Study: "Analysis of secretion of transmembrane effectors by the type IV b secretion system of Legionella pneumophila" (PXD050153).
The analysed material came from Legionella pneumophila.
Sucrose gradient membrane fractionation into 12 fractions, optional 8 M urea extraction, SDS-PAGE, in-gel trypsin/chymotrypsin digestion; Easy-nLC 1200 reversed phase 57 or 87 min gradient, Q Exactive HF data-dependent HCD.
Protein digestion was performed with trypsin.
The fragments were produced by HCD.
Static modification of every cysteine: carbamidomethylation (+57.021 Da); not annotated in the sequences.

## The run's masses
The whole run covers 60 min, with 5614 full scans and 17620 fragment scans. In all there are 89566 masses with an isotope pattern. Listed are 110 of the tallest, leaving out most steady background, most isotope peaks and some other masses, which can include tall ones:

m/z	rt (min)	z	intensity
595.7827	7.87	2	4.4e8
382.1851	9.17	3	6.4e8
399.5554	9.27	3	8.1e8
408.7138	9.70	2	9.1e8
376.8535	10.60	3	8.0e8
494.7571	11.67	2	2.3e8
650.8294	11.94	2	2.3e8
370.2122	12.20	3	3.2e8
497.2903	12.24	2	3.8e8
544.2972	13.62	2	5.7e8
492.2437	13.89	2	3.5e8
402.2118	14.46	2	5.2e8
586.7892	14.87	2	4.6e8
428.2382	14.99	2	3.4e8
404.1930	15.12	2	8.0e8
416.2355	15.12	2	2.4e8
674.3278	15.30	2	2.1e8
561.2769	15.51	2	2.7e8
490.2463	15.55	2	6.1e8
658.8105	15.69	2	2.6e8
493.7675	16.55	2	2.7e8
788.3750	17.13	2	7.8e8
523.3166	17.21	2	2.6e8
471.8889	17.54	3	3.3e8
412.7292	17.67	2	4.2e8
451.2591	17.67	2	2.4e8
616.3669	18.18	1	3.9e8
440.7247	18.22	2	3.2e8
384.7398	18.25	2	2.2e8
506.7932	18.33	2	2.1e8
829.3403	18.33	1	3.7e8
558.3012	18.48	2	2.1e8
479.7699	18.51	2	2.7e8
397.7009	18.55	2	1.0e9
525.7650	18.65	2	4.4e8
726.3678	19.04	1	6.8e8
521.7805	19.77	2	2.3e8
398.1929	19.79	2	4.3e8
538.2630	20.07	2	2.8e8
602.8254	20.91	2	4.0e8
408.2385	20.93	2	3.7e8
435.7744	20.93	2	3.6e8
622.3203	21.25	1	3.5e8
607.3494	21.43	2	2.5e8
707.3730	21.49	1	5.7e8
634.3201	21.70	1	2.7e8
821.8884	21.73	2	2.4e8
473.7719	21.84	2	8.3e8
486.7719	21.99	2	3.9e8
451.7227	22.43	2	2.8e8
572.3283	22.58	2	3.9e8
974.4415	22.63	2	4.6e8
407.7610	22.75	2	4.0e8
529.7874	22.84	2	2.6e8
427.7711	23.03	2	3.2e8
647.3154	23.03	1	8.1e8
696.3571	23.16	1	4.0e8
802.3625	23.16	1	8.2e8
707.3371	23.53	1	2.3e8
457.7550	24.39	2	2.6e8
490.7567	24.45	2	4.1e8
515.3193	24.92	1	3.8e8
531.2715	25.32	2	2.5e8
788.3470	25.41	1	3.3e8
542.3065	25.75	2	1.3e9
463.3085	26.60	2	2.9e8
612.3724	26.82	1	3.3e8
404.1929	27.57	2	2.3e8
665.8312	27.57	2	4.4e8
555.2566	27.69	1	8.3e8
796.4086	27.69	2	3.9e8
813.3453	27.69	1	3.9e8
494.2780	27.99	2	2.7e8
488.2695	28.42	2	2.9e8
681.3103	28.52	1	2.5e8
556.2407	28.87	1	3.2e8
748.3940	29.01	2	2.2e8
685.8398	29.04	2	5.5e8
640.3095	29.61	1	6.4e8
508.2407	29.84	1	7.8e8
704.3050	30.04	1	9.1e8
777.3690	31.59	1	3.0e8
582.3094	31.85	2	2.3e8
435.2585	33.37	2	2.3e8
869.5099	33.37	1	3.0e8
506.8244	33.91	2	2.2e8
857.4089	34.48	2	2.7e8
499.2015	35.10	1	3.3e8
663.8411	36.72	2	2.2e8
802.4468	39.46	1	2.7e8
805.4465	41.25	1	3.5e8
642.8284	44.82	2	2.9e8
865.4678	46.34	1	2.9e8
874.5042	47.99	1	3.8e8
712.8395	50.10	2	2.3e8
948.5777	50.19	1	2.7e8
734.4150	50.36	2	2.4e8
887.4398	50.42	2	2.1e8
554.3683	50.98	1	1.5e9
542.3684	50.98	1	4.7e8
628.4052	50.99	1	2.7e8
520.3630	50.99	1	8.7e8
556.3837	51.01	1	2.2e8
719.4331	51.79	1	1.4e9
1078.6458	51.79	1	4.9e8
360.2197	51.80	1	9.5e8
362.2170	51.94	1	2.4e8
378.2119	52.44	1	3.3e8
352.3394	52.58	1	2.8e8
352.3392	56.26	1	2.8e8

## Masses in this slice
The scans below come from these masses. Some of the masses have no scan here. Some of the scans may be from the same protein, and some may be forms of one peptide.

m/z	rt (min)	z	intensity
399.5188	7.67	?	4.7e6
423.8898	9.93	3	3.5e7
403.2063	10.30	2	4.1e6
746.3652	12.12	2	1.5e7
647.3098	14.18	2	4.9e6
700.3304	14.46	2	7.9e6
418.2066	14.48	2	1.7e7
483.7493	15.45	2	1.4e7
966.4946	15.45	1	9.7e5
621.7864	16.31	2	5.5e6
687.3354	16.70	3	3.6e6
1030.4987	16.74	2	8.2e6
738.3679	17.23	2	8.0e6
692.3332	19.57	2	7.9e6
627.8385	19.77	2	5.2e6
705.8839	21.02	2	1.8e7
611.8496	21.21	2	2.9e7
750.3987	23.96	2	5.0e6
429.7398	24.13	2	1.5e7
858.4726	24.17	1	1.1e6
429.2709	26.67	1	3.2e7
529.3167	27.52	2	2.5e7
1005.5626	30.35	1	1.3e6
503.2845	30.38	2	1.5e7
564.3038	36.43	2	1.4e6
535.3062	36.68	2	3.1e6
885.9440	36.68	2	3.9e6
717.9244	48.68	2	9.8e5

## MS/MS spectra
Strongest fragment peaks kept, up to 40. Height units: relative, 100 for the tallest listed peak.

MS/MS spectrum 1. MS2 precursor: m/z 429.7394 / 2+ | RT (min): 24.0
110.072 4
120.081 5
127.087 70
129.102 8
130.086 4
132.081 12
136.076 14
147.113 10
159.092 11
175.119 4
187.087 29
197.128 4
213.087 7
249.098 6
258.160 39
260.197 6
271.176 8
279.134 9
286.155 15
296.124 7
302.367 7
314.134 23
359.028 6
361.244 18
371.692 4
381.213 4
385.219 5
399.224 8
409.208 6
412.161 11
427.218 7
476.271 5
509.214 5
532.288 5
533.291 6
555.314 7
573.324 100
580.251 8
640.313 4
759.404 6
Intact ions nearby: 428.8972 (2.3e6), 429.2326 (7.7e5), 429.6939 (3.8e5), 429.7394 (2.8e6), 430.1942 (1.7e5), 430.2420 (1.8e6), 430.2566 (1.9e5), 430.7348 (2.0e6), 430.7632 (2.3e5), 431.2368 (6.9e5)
Candidate peptides:
- VWPDTLK	98%
Fragment assignments: 129.102 y1-H2O; 130.086 y1-NH3; 147.113 y1; 159.092 imm W; 213.087 internal PD; 258.160 a2; 260.197 y2; 286.155 b2; 296.124 internal PDT-H2O; 314.134 internal PDT; 361.244 y3; 371.692 y6-NH3²⁺; 427.218 internal PDTL; 476.271 y4; 555.314 y5-H2O; 573.324 y5; 759.404 y6

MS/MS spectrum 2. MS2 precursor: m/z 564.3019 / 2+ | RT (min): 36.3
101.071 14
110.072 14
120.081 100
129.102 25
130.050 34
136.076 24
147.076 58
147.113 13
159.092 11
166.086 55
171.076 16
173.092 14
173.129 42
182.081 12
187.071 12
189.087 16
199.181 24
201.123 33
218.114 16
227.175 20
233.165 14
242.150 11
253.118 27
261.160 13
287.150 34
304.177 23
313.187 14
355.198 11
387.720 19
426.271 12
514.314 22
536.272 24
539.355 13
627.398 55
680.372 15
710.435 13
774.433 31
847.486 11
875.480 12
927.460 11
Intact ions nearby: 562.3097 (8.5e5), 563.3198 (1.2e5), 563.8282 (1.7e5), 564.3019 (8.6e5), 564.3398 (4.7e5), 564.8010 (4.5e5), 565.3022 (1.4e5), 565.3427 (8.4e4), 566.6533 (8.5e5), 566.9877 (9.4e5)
Candidate peptides:
- FRPILM(+15.99)TSF	99%
Fragment assignments: 120.081 imm F; 166.086 y1; 171.076 internal TS-H2O; 189.087 internal TS; 199.181 internal IL-CO; 227.175 internal IL; 253.118 y2; 287.150 b2-NH3; 304.177 b2; 387.720 b6²⁺; 514.314 b4; 627.398 b5; 710.435 b6-CH4SO; 774.433 b6; 847.486 a7; 875.480 b7

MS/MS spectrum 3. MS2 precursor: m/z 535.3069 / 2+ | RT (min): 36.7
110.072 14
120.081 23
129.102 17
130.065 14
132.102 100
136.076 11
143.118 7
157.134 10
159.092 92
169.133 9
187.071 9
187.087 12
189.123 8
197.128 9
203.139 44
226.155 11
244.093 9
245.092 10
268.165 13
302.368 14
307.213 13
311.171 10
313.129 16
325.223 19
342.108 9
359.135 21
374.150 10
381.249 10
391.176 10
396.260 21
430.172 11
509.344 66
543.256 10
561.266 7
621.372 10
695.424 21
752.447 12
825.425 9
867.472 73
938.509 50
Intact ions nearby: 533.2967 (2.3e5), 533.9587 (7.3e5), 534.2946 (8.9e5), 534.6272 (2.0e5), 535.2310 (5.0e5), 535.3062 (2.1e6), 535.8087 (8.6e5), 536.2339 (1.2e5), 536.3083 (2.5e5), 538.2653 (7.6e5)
Candidate peptides:
- KPVAIWGDAL	99%
Fragment assignments: 132.102 y1; 159.092 imm W; 169.133 internal PV-CO; 187.071 internal DA; 197.128 internal PV; 203.139 y2; 226.155 b2; 244.093 internal GDA; 268.165 internal PVA; 307.213 b3-H2O; 325.223 b3; 359.135 internal WGD; 381.249 internal PVAI; 396.260 b4; 430.172 internal WGDA; 509.344 b5; 543.256 y5-H2O; 561.266 y5; 695.424 b6; 752.447 b7; 867.472 b8; 938.509 b9

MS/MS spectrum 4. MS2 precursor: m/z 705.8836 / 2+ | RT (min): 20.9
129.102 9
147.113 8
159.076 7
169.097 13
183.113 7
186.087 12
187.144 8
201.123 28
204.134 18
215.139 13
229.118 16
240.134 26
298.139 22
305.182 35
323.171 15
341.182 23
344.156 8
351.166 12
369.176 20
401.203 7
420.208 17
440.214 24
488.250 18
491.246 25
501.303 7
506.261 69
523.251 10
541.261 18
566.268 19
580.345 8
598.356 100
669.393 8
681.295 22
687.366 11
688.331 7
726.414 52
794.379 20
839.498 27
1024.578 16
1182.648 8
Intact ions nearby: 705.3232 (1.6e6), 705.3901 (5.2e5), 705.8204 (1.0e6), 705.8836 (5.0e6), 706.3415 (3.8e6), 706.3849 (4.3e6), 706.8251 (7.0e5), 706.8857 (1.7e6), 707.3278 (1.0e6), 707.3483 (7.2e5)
Candidate peptides:
- EVSAGQLGAPPTVGK	99%
Fragment assignments: 129.102 y1-H2O; 147.113 y1; 159.076 internal SA; 169.097 internal AP; 186.087 internal GQ; 201.123 a2; 204.134 y2; 229.118 b2; 298.139 b3-H2O; 323.171 internal GAPP; 344.156 internal SAGQ; 369.176 b4-H2O; 501.303 y5; 580.345 y6-H2O; 598.356 y6; 669.393 y7; 726.414 y8; 839.498 y9; 1024.578 y11; 1182.648 y13

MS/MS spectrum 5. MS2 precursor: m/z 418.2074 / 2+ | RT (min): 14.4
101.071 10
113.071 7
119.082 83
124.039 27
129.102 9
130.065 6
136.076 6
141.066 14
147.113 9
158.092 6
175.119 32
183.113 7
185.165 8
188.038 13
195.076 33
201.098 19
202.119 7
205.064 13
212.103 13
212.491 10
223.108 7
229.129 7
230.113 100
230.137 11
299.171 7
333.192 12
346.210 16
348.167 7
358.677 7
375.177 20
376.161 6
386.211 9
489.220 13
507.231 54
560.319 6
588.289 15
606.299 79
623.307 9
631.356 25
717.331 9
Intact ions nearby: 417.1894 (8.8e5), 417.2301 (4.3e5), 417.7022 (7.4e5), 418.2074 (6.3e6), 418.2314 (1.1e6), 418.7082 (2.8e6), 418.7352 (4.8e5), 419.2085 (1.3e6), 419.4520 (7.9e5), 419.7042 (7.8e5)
Candidate peptides:
- GM(+15.99)AVQWK	60%
Fragment assignments: 101.071 imm Q; 129.102 y1-H2O; 141.066 b2-CH4SO; 147.113 y1; 205.064 b2; 212.103 b3-CH4SO; 333.192 y2; 386.211 prec-CH4SO²⁺; 560.319 y4; 631.356 y5

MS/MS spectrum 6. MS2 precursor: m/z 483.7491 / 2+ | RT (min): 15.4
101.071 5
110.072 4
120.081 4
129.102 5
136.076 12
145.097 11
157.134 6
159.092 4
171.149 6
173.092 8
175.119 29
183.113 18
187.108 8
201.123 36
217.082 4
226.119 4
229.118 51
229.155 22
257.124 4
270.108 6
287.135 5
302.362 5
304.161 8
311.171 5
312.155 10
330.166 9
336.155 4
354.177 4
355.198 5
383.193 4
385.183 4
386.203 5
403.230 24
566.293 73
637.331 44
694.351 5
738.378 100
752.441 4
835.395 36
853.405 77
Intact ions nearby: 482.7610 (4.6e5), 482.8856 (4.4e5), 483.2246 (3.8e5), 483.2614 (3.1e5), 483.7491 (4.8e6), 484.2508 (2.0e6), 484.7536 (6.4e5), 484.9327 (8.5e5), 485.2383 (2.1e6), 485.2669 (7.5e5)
Candidate peptides:
- IDTAYVER	99%
Fragment assignments: 136.076 imm Y; 145.097 internal TA-CO; 173.092 internal TA; 175.119 y1; 201.123 a2; 217.082 internal DT; 229.118 b2; 287.135 y2-NH3; 304.161 y2; 312.155 b3-H2O; 330.166 b3; 336.155 internal TAY; 383.193 b4-H2O; 386.203 y3-NH3; 403.230 y3; 566.293 y4; 637.331 y5; 738.378 y6; 835.395 y7-H2O; 853.405 y7

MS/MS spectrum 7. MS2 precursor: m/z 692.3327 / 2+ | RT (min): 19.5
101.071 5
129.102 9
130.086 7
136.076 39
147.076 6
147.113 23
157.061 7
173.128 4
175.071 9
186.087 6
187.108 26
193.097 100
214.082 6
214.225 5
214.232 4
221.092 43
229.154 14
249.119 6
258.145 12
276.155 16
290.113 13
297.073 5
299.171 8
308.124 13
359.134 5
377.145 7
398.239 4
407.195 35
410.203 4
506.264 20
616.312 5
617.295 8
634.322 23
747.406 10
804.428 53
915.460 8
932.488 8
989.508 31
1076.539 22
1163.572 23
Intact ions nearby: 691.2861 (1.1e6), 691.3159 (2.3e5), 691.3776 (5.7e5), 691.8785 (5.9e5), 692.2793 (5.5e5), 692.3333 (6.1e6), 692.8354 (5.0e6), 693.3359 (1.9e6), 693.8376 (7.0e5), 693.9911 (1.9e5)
Candidate peptides:
- GYSSGQGIQVMEK	99%
Fragment assignments: 101.071 imm Q; 129.102 y1-H2O; 130.086 y1-NH3; 136.076 imm Y; 147.076 internal SS-CO; 147.113 y1; 157.061 internal SS-H2O; 175.071 internal SS; 186.087 internal GQ; 193.097 a2; 221.092 b2; 258.145 y2-H2O; 276.155 y2; 290.113 b3-H2O; 299.171 internal QGI; 308.124 b3; 377.145 b4-H2O; 398.239 internal GIQV; 407.195 y3; 506.264 y4; 616.312 y5-H2O; 617.295 y5-NH3; 634.322 y5; 747.406 y6; 804.428 y7; 915.460 y8-NH3; 932.488 y8; 989.508 y9; 1076.539 y10; 1163.572 y11

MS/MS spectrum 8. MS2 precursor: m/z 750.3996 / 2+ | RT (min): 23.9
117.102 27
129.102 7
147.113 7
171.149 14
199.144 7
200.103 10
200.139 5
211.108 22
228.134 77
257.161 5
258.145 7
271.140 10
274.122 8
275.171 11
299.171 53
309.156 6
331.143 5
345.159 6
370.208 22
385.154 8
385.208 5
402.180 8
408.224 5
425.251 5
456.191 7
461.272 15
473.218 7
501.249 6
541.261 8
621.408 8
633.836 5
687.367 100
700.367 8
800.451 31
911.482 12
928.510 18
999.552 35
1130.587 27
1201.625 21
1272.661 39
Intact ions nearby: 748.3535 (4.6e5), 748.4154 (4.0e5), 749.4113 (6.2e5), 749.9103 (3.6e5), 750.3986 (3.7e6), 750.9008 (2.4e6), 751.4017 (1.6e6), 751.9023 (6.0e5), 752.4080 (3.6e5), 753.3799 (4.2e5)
Candidate peptides:
- VQAAMAQLPESVQK	99%
Fragment assignments: 129.102 y1-H2O; 147.113 y1; 200.103 internal QA; 200.139 a2; 211.108 b2-NH3; 228.134 b2; 257.161 y2-H2O; 258.145 y2-NH3; 271.140 internal QAA; 274.122 internal AAM; 275.171 y2; 299.171 b3; 331.143 internal MAQ; 345.159 internal AAMA; 370.208 b4; 402.180 internal QAAM; 461.272 y4; 501.249 b5; 541.261 internal PESVQ; 687.367 y6; 800.451 y7; 911.482 y8-NH3; 928.510 y8; 999.552 y9; 1130.587 y10; 1201.625 y11; 1272.661 y12

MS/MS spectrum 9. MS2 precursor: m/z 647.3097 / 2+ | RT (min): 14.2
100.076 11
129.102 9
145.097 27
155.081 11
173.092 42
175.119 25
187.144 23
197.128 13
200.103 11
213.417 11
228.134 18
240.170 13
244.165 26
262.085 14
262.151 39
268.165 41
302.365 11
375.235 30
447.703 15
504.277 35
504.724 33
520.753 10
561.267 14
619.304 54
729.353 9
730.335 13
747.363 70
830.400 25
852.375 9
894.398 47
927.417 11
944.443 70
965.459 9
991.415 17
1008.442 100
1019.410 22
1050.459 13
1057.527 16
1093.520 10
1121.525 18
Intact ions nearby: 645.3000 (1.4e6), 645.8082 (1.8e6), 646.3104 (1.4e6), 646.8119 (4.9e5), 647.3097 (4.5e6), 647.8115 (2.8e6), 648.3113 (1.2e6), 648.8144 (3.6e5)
Candidate peptides:
- ATINM(+15.99)QDELSR	99%
Fragment assignments: 145.097 a2; 155.081 b2-H2O; 173.092 b2; 175.119 y1; 228.134 internal IN; 262.085 internal NM(+15.99); 262.151 y2; 268.165 b3-H2O; 375.235 y3; 447.703 y7²⁺; 504.277 y4; 504.724 y8²⁺; 561.267 y9²⁺; 619.304 y5; 729.353 y6-H2O; 730.335 y6-NH3; 747.363 y6; 830.400 y7-CH4SO; 894.398 y7; 944.443 y8-CH4SO; 991.415 y8-NH3; 1008.442 y8; 1057.527 y9-CH4SO; 1121.525 y9

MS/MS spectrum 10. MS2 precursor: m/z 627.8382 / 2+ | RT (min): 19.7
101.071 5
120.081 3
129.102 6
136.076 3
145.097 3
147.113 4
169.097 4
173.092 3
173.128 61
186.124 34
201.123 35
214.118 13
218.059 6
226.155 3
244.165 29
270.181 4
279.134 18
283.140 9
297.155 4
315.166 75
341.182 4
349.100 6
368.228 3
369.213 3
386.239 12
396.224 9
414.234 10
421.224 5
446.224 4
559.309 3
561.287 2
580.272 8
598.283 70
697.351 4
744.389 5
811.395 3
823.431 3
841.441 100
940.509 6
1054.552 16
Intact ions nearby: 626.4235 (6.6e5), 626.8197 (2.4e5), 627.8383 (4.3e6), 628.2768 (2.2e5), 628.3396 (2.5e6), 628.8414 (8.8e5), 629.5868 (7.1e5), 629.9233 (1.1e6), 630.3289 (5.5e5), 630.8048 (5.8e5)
Candidate peptides:
- TVNVPGQLSDPK	99%
Fragment assignments: 101.071 imm Q; 129.102 y1-H2O; 147.113 y1; 173.128 a2; 186.124 internal VN-CO; 201.123 b2; 214.118 internal VN; 226.155 y2-H2O; 244.165 y2; 283.140 internal PGQ; 297.155 b3-H2O; 315.166 b3; 341.182 y3-H2O; 386.239 a4; 396.224 b4-H2O; 414.234 b4; 421.224 y8²⁺; 446.224 y4; 559.309 y5; 598.283 internal PGQLSD; 744.389 y7; 823.431 y8-H2O; 841.441 y8; 940.509 y9; 1054.552 y10

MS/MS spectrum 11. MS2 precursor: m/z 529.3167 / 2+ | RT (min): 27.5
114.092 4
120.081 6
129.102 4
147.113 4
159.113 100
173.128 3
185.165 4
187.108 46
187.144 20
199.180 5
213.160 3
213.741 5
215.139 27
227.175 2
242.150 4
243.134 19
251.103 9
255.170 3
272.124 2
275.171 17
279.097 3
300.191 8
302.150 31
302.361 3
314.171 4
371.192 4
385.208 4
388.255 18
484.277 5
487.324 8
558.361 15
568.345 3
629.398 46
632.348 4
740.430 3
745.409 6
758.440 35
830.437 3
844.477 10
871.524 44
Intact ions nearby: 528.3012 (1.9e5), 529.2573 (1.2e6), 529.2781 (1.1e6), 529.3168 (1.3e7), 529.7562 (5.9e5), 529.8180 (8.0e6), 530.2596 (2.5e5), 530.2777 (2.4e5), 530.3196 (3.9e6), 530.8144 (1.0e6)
Candidate peptides:
- SVLEAAVIGAK	60%
- SVIEAAVIGAK	40%
The I/L forms fit the peaks equally well.
Fragment assignments for the leading candidate: 129.102 y1-H2O; 147.113 y1; 159.113 a2; 185.165 internal VL-CO; 187.108 b2; 213.160 internal VL; 215.139 internal LE-CO; 242.150 internal AAV; 243.134 internal LE; 272.124 internal EAA; 275.171 y3; 300.191 b3; 314.171 internal LEA; 371.192 internal EAAV; 385.208 internal LEAA; 388.255 y4; 487.324 y5; 558.361 y6; 629.398 y7; 740.430 y8-H2O; 758.440 y8; 871.524 y9

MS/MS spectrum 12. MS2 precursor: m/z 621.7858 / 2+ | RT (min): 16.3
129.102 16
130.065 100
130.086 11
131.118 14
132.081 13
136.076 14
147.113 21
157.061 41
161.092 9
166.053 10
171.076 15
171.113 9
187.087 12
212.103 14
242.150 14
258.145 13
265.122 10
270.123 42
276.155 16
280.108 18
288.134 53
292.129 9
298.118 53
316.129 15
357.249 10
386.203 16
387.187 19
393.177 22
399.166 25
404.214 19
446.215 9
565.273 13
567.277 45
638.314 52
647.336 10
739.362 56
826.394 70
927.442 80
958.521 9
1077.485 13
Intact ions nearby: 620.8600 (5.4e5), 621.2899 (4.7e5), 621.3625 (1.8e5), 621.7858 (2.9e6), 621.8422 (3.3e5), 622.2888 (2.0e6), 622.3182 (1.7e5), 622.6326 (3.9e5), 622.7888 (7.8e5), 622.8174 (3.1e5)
Candidate peptides:
- EWTSTAYQEK	99%
Fragment assignments: 129.102 y1-H2O; 130.086 y1-NH3; 136.076 imm Y; 147.113 y1; 258.145 y2-H2O; 276.155 y2; 288.134 a2; 292.129 internal YQ; 298.118 b2-H2O; 316.129 b2; 386.203 y3-H2O; 387.187 y3-NH3; 399.166 b3-H2O; 404.214 y3; 567.277 y4; 638.314 y5; 739.362 y6; 826.394 y7; 927.442 y8

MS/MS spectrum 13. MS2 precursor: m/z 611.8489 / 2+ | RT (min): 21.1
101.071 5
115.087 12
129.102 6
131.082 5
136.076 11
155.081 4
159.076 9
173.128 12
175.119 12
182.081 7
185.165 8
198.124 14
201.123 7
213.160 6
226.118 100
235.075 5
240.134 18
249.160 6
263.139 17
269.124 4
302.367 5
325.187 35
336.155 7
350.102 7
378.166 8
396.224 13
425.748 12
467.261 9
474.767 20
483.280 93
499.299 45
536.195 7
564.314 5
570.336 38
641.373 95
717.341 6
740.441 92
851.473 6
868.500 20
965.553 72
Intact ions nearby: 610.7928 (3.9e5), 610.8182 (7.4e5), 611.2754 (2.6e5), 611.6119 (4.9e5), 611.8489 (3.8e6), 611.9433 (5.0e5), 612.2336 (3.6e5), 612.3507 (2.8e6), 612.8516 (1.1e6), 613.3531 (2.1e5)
Candidate peptides:
- ASVPQVAAPINR	99%
Fragment assignments: 101.071 imm Q; 131.082 a2; 159.076 b2; 175.119 y1; 198.124 internal PQ-CO; 226.118 internal PQ; 240.134 b3-H2O; 325.187 internal VPQ; 396.224 internal PQVA; 467.261 internal PQVAA; 474.767 y9-NH3²⁺; 483.280 y9²⁺; 499.299 y4; 564.314 b6-H2O; 570.336 y5; 641.373 y6; 740.441 y7; 851.473 y8-NH3; 868.500 y8; 965.553 y9

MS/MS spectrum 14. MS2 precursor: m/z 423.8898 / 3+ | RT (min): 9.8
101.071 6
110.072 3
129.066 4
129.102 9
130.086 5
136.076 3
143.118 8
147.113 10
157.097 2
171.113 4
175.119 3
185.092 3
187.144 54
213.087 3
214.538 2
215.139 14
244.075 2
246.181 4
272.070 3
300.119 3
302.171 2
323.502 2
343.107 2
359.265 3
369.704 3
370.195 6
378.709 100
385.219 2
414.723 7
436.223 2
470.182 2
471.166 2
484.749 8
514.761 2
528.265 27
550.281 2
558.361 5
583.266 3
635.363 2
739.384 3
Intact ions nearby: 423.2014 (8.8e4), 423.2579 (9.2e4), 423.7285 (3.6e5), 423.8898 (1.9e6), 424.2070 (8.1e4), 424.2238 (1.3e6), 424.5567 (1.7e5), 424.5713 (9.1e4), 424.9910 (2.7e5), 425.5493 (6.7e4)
Candidate peptides:
- VAATYEHITHK	75%
Fragment assignments: 110.072 imm H; 129.102 y1-H2O; 130.086 y1-NH3; 136.076 imm Y; 143.118 a2; 147.113 y1; 171.113 b2; 385.219 y3; 484.749 b9-H2O²⁺; 514.761 y8²⁺; 550.281 y9²⁺; 635.363 y5

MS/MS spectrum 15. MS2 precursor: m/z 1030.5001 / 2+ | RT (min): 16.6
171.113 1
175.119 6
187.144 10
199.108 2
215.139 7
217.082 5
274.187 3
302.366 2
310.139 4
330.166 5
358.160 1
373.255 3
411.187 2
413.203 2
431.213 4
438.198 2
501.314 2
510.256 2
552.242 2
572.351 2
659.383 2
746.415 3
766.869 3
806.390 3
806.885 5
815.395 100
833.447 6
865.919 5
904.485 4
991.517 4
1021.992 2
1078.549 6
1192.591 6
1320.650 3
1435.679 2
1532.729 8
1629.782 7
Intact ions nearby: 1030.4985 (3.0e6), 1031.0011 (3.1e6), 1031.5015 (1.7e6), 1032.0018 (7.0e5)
Candidate peptides:
- TIDTPPDQNSSASSSAQVVR	99%
Fragment assignments: 171.113 internal TP-CO; 175.119 y1; 187.144 a2; 199.108 internal TP; 215.139 b2; 217.082 internal DT; 274.187 y2; 310.139 internal PPD; 330.166 b3; 373.255 y3; 411.187 internal DTPP; 413.203 b4-H2O; 431.213 b4; 438.198 internal PPDQ; 501.314 y4; 510.256 b5-H2O; 552.242 internal PPDQN; 572.351 y5; 659.383 y6; 746.415 y7; 766.869 y15²⁺; 806.390 y16-H2O²⁺; 806.885 y16-NH3²⁺; 815.395 y16²⁺; 833.447 y8; 865.919 y17²⁺; 904.485 y9; 991.517 y10; 1021.992 prec-NH3²⁺; 1078.549 y11; 1192.591 y12; 1320.650 y13; 1435.679 y14; 1532.729 y15; 1629.782 y16

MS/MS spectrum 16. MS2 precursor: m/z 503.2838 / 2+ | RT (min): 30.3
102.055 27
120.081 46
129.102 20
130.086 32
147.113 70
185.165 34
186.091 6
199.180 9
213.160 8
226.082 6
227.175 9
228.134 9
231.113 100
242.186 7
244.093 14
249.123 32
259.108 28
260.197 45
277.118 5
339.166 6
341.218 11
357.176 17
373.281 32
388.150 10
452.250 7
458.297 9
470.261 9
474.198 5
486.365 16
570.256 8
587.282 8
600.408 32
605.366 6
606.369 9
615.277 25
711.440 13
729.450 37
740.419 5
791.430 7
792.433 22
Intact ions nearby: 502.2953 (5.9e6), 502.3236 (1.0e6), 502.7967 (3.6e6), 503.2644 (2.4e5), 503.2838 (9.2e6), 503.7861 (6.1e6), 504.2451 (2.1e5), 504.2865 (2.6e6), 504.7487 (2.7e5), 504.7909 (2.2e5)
Candidate peptides:
- EFENIIIK	99%
Fragment assignments: 102.055 a1; 120.081 imm F; 129.102 y1-H2O; 130.086 y1-NH3; 147.113 y1; 199.180 internal II-CO; 226.082 internal EN-H2O; 227.175 internal II; 228.134 internal NI; 242.186 y2-H2O; 244.093 internal EN; 249.123 a2; 259.108 b2-H2O; 260.197 y2; 277.118 b2; 339.166 internal ENI-H2O; 341.218 internal NII; 357.176 internal ENI; 373.281 y3; 388.150 b3-H2O; 470.261 internal ENII; 486.365 y4; 600.408 y5; 615.277 b5-H2O; 711.440 y6-H2O; 729.450 y6

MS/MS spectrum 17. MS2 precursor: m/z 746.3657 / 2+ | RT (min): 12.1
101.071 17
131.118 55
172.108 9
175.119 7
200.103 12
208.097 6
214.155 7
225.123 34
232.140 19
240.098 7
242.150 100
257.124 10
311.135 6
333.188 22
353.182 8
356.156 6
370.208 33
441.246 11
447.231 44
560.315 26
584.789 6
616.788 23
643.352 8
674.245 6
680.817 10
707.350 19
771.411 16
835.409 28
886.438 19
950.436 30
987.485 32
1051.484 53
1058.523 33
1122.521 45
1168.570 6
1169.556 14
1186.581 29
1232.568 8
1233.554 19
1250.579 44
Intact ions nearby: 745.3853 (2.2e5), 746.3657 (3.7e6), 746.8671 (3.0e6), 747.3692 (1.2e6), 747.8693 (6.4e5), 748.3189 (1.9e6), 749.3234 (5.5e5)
Candidate peptides:
- LQQATDQM(+15.99)INTGR	99%
Fragment assignments: 101.071 imm Q; 172.108 internal QA-CO; 175.119 y1; 200.103 internal QA; 214.155 a2; 225.123 b2-NH3; 232.140 y2; 242.150 b2; 257.124 internal QQ; 333.188 y3; 353.182 b3-NH3; 370.208 b3; 441.246 b4; 447.231 y4; 560.315 y5; 616.788 y11-H2O²⁺; 643.352 y6-CH4SO; 680.817 y12-H2O²⁺; 707.350 y6; 771.411 y7-CH4SO; 835.409 y7; 886.438 y8-CH4SO; 950.436 y8; 987.485 y9-CH4SO; 1051.484 y9; 1058.523 y10-CH4SO; 1122.521 y10; 1186.581 y11-CH4SO; 1232.568 y11-H2O; 1233.554 y11-NH3; 1250.579 y11

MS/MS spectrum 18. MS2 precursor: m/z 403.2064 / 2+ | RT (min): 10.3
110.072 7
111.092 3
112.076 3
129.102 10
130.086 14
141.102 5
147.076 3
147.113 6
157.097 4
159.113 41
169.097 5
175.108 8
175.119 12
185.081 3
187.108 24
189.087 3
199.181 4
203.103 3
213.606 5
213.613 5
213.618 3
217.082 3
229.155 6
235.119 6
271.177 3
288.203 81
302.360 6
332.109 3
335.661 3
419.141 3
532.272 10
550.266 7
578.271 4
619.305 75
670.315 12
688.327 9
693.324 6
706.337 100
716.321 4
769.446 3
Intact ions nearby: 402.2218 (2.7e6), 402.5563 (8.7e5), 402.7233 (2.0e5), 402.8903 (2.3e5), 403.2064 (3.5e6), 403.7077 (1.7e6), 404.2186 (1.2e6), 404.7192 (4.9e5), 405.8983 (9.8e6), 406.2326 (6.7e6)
Candidate peptides:
- VSSEDLR	95%
Fragment assignments: 159.113 a2; 169.097 b2-H2O; 175.119 y1; 187.108 b2; 189.087 internal SE-CO; 217.082 internal SE; 271.177 y2-NH3; 288.203 y2; 332.109 internal SED; 419.141 internal SSED; 532.272 y4; 619.305 y5; 688.327 y6-H2O; 706.337 y6

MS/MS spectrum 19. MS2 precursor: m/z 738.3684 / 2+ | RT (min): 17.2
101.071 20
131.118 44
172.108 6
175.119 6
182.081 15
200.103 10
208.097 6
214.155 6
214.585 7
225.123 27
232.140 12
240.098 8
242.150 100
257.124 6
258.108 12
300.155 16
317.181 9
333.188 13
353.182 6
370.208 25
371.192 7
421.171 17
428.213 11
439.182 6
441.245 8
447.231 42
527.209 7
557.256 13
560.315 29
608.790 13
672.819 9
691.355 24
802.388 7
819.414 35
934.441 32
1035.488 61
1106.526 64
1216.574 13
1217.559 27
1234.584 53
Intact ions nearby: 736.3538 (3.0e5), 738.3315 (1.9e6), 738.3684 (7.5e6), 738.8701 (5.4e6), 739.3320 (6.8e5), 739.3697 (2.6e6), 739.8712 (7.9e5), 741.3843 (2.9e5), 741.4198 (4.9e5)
Relative to scan 17, the neutral mass is about 15.99 Da lighter. Recurring here: that scan's b2, b3, b4, y1, y2, y3, y4 and y5. Moved by the same mass: scan 17's y6 to 691.355, y7 to 819.414, y8 to 934.441, y9 to 1035.488, y10 to 1106.526.
Candidate peptides:
- LQQATDQMINTGR	99%
Fragment assignments: 101.071 imm Q; 172.108 internal QA-CO; 175.119 y1; 200.103 internal QA; 214.155 a2; 225.123 b2-NH3; 232.140 y2; 242.150 b2; 257.124 internal QQ; 333.188 y3; 353.182 b3-NH3; 370.208 b3; 441.245 b4; 447.231 y4; 560.315 y5; 608.790 y11-H2O²⁺; 672.819 y12-H2O²⁺; 691.355 y6; 802.388 y7-NH3; 819.414 y7; 934.441 y8; 1035.488 y9; 1106.526 y10; 1216.574 y11-H2O; 1217.559 y11-NH3; 1234.584 y11

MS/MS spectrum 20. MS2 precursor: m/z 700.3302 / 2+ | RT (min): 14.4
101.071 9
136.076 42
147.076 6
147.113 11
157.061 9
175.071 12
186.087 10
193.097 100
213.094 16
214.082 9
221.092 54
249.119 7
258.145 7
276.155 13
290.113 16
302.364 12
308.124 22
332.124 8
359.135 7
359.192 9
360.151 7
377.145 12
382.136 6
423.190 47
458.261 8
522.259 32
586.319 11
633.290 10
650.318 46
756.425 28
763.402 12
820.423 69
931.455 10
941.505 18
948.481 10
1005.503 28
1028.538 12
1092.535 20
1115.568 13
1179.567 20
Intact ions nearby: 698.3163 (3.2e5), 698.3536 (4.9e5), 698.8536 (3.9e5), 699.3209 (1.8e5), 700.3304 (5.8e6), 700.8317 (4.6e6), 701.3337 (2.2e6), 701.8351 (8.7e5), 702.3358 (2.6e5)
Against scan 7, this peptide measures about 15.99 Da heavier. Shared peaks include that scan's b2, b3, y1 and y2. Moved by the same mass: that scan's y3 to 423.190, y4 to 522.259, y5 to 650.318, y6 to 763.402, y7 to 820.423.
Candidate peptides:
- GYSSGQGIQVM(+15.99)EK	99%
Fragment assignments: 101.071 imm Q; 136.076 imm Y; 147.076 internal SS-CO; 147.113 y1; 157.061 internal SS-H2O; 175.071 internal SS; 186.087 internal GQ; 193.097 a2; 221.092 b2; 258.145 y2-H2O; 276.155 y2; 290.113 b3-H2O; 308.124 b3; 359.192 y3-CH4SO; 360.151 internal SSGQ; 377.145 b4-H2O; 423.190 y3; 458.261 y4-CH4SO; 522.259 y4; 586.319 y5-CH4SO; 633.290 y5-NH3; 650.318 y5; 756.425 y7-CH4SO; 763.402 y6; 820.423 y7; 931.455 y8-NH3; 941.505 y9-CH4SO; 948.481 y8; 1005.503 y9; 1028.538 y10-CH4SO; 1092.535 y10; 1115.568 y11-CH4SO; 1179.567 y11

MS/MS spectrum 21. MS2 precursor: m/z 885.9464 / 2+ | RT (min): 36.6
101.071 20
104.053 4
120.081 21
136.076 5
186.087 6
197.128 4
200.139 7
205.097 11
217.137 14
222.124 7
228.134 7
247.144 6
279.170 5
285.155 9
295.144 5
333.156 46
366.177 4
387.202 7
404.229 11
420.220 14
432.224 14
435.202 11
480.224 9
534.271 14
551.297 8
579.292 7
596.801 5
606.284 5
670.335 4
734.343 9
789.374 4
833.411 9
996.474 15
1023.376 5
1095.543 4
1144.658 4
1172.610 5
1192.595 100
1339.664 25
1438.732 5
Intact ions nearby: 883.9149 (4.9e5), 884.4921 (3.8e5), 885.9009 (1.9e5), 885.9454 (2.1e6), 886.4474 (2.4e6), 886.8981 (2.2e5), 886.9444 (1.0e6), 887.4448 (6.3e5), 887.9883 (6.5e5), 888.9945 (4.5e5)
Candidate peptides:
- FGQVFPVYVQADASSR	99%
Fragment assignments: 101.071 imm Q; 120.081 imm F; 136.076 imm Y; 186.087 internal GQ; 197.128 internal PV; 200.139 internal QV-CO; 205.097 b2; 228.134 internal QV; 247.144 internal VF; 285.155 internal GQV; 333.156 b3; 404.229 a4; 420.220 y4; 432.224 b4; 551.297 a5; 579.292 b5; 596.801 y11²⁺; 606.284 y6; 670.335 y12²⁺; 734.343 y7; 833.411 y8; 996.474 y9; 1095.543 y10; 1192.595 y11; 1339.664 y12; 1438.732 y13

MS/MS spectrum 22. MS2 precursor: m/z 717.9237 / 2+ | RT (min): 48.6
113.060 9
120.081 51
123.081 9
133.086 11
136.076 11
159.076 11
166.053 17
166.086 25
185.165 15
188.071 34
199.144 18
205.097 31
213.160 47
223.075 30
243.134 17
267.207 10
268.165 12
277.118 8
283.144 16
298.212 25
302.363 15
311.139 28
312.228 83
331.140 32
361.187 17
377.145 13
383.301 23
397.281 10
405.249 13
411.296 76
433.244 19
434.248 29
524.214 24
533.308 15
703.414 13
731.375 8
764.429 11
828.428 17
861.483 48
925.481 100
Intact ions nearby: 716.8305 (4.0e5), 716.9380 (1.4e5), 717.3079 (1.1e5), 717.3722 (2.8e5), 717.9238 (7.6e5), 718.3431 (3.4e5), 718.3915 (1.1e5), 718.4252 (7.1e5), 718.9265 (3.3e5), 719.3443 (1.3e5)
Candidate peptides:
- VLVVVPPPIQGLGM(+15.99)	99%
Fragment assignments: 159.076 y2-CH4SO; 166.053 y1; 185.165 a2; 213.160 b2; 223.075 y2; 298.212 internal VVV; 312.228 b3; 383.301 a4; 405.249 internal PPPI; 411.296 b4; 533.308 internal PPPIQ; 731.375 y7; 764.429 y8-CH4SO; 828.428 y8; 861.483 y9-CH4SO; 925.481 y9

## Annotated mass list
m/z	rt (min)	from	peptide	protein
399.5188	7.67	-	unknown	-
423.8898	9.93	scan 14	VAATYEHITHK (uncertain)	ftsQ, if the peptide is right
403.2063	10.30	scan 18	VSSEDLR	Efflux pump membrane transporter (A0AAN5PCV6)
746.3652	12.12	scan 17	LQQATDQM(+15.99)INTGR	Efflux pump membrane transporter (A0AAN5PCV6)
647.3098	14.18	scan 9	ATINM(+15.99)QDELSR	Efflux pump membrane transporter (A0AAN5PCV6)
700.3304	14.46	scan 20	GYSSGQGIQVM(+15.99)EK	Efflux pump membrane transporter (A0AAN5PCV6)
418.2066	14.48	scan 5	GM(+15.99)AVQWK (uncertain)	ftsQ, if the peptide is right
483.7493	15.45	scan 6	IDTAYVER	ftsQ
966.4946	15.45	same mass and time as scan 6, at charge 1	IDTAYVER	ftsQ
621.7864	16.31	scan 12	EWTSTAYQEK	Efflux pump membrane transporter (A0AAN5PCV6)
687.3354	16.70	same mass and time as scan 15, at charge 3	TIDTPPDQNSSASSSAQVVR	Efflux pump membrane transporter (A0AAN5PCV6)
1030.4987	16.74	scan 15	TIDTPPDQNSSASSSAQVVR	Efflux pump membrane transporter (A0AAN5PCV6)
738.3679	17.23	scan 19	LQQATDQMINTGR	Efflux pump membrane transporter (A0AAN5PCV6)
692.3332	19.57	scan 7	GYSSGQGIQVMEK	Efflux pump membrane transporter (A0AAN5PCV6)
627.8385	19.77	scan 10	TVNVPGQLSDPK	Efflux pump membrane transporter (A0AAN5PCV6)
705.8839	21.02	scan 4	EVSAGQLGAPPTVGK	Efflux pump membrane transporter (A0AAN5PCV6)
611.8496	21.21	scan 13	ASVPQVAAPINR	Efflux pump membrane transporter (A0AAN5PCV6)
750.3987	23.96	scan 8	VQAAMAQLPESVQK	Efflux pump membrane transporter (A0AAN5PCV6)
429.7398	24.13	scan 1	VWPDTLK	ftsQ
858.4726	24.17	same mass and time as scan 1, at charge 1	VWPDTLK	ftsQ
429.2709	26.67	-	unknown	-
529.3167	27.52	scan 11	SVLEAAVIGAK (I or L uncertain)	Efflux pump membrane transporter (A0AAN5PCV6)
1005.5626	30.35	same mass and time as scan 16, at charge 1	EFENIIIK	Efflux pump membrane transporter (A0AAN5PCV6)
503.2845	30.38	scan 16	EFENIIIK	Efflux pump membrane transporter (A0AAN5PCV6)
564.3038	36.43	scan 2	FRPILM(+15.99)TSF	Efflux pump membrane transporter (A0AAN5PCV6)
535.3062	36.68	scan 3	KPVAIWGDAL	ftsQ
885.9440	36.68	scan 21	FGQVFPVYVQADASSR	Efflux pump membrane transporter (A0AAN5PCV6)
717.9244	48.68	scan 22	VLVVVPPPIQGLGM(+15.99)	Efflux pump membrane transporter (A0AAN5PCV6)

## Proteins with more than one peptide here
- Scans 1, 3 and 6: 3 peptides of Cell division protein FtsQ (ftsQ, A0A2S6EV54). These scans cover residues 88-102 and 109-118 of its 239 residues. Scans 5 and 14 may belong here too.
- Scans 2, 4, 7, 8, 9, 10, 11, 12, 13, 15, 16, 17, 18, 19, 20, 21 and 22: 15 peptides of Efflux pump membrane transporter (JBJ86_00030, A0AAN5PCV6). These scans cover residues 112-125, 159-169, 215-229, 235-274, 672-685, 705-717, 731-742, 774-796, 843-855, 868-877, 969-979 and 982-990 of its 1050 residues.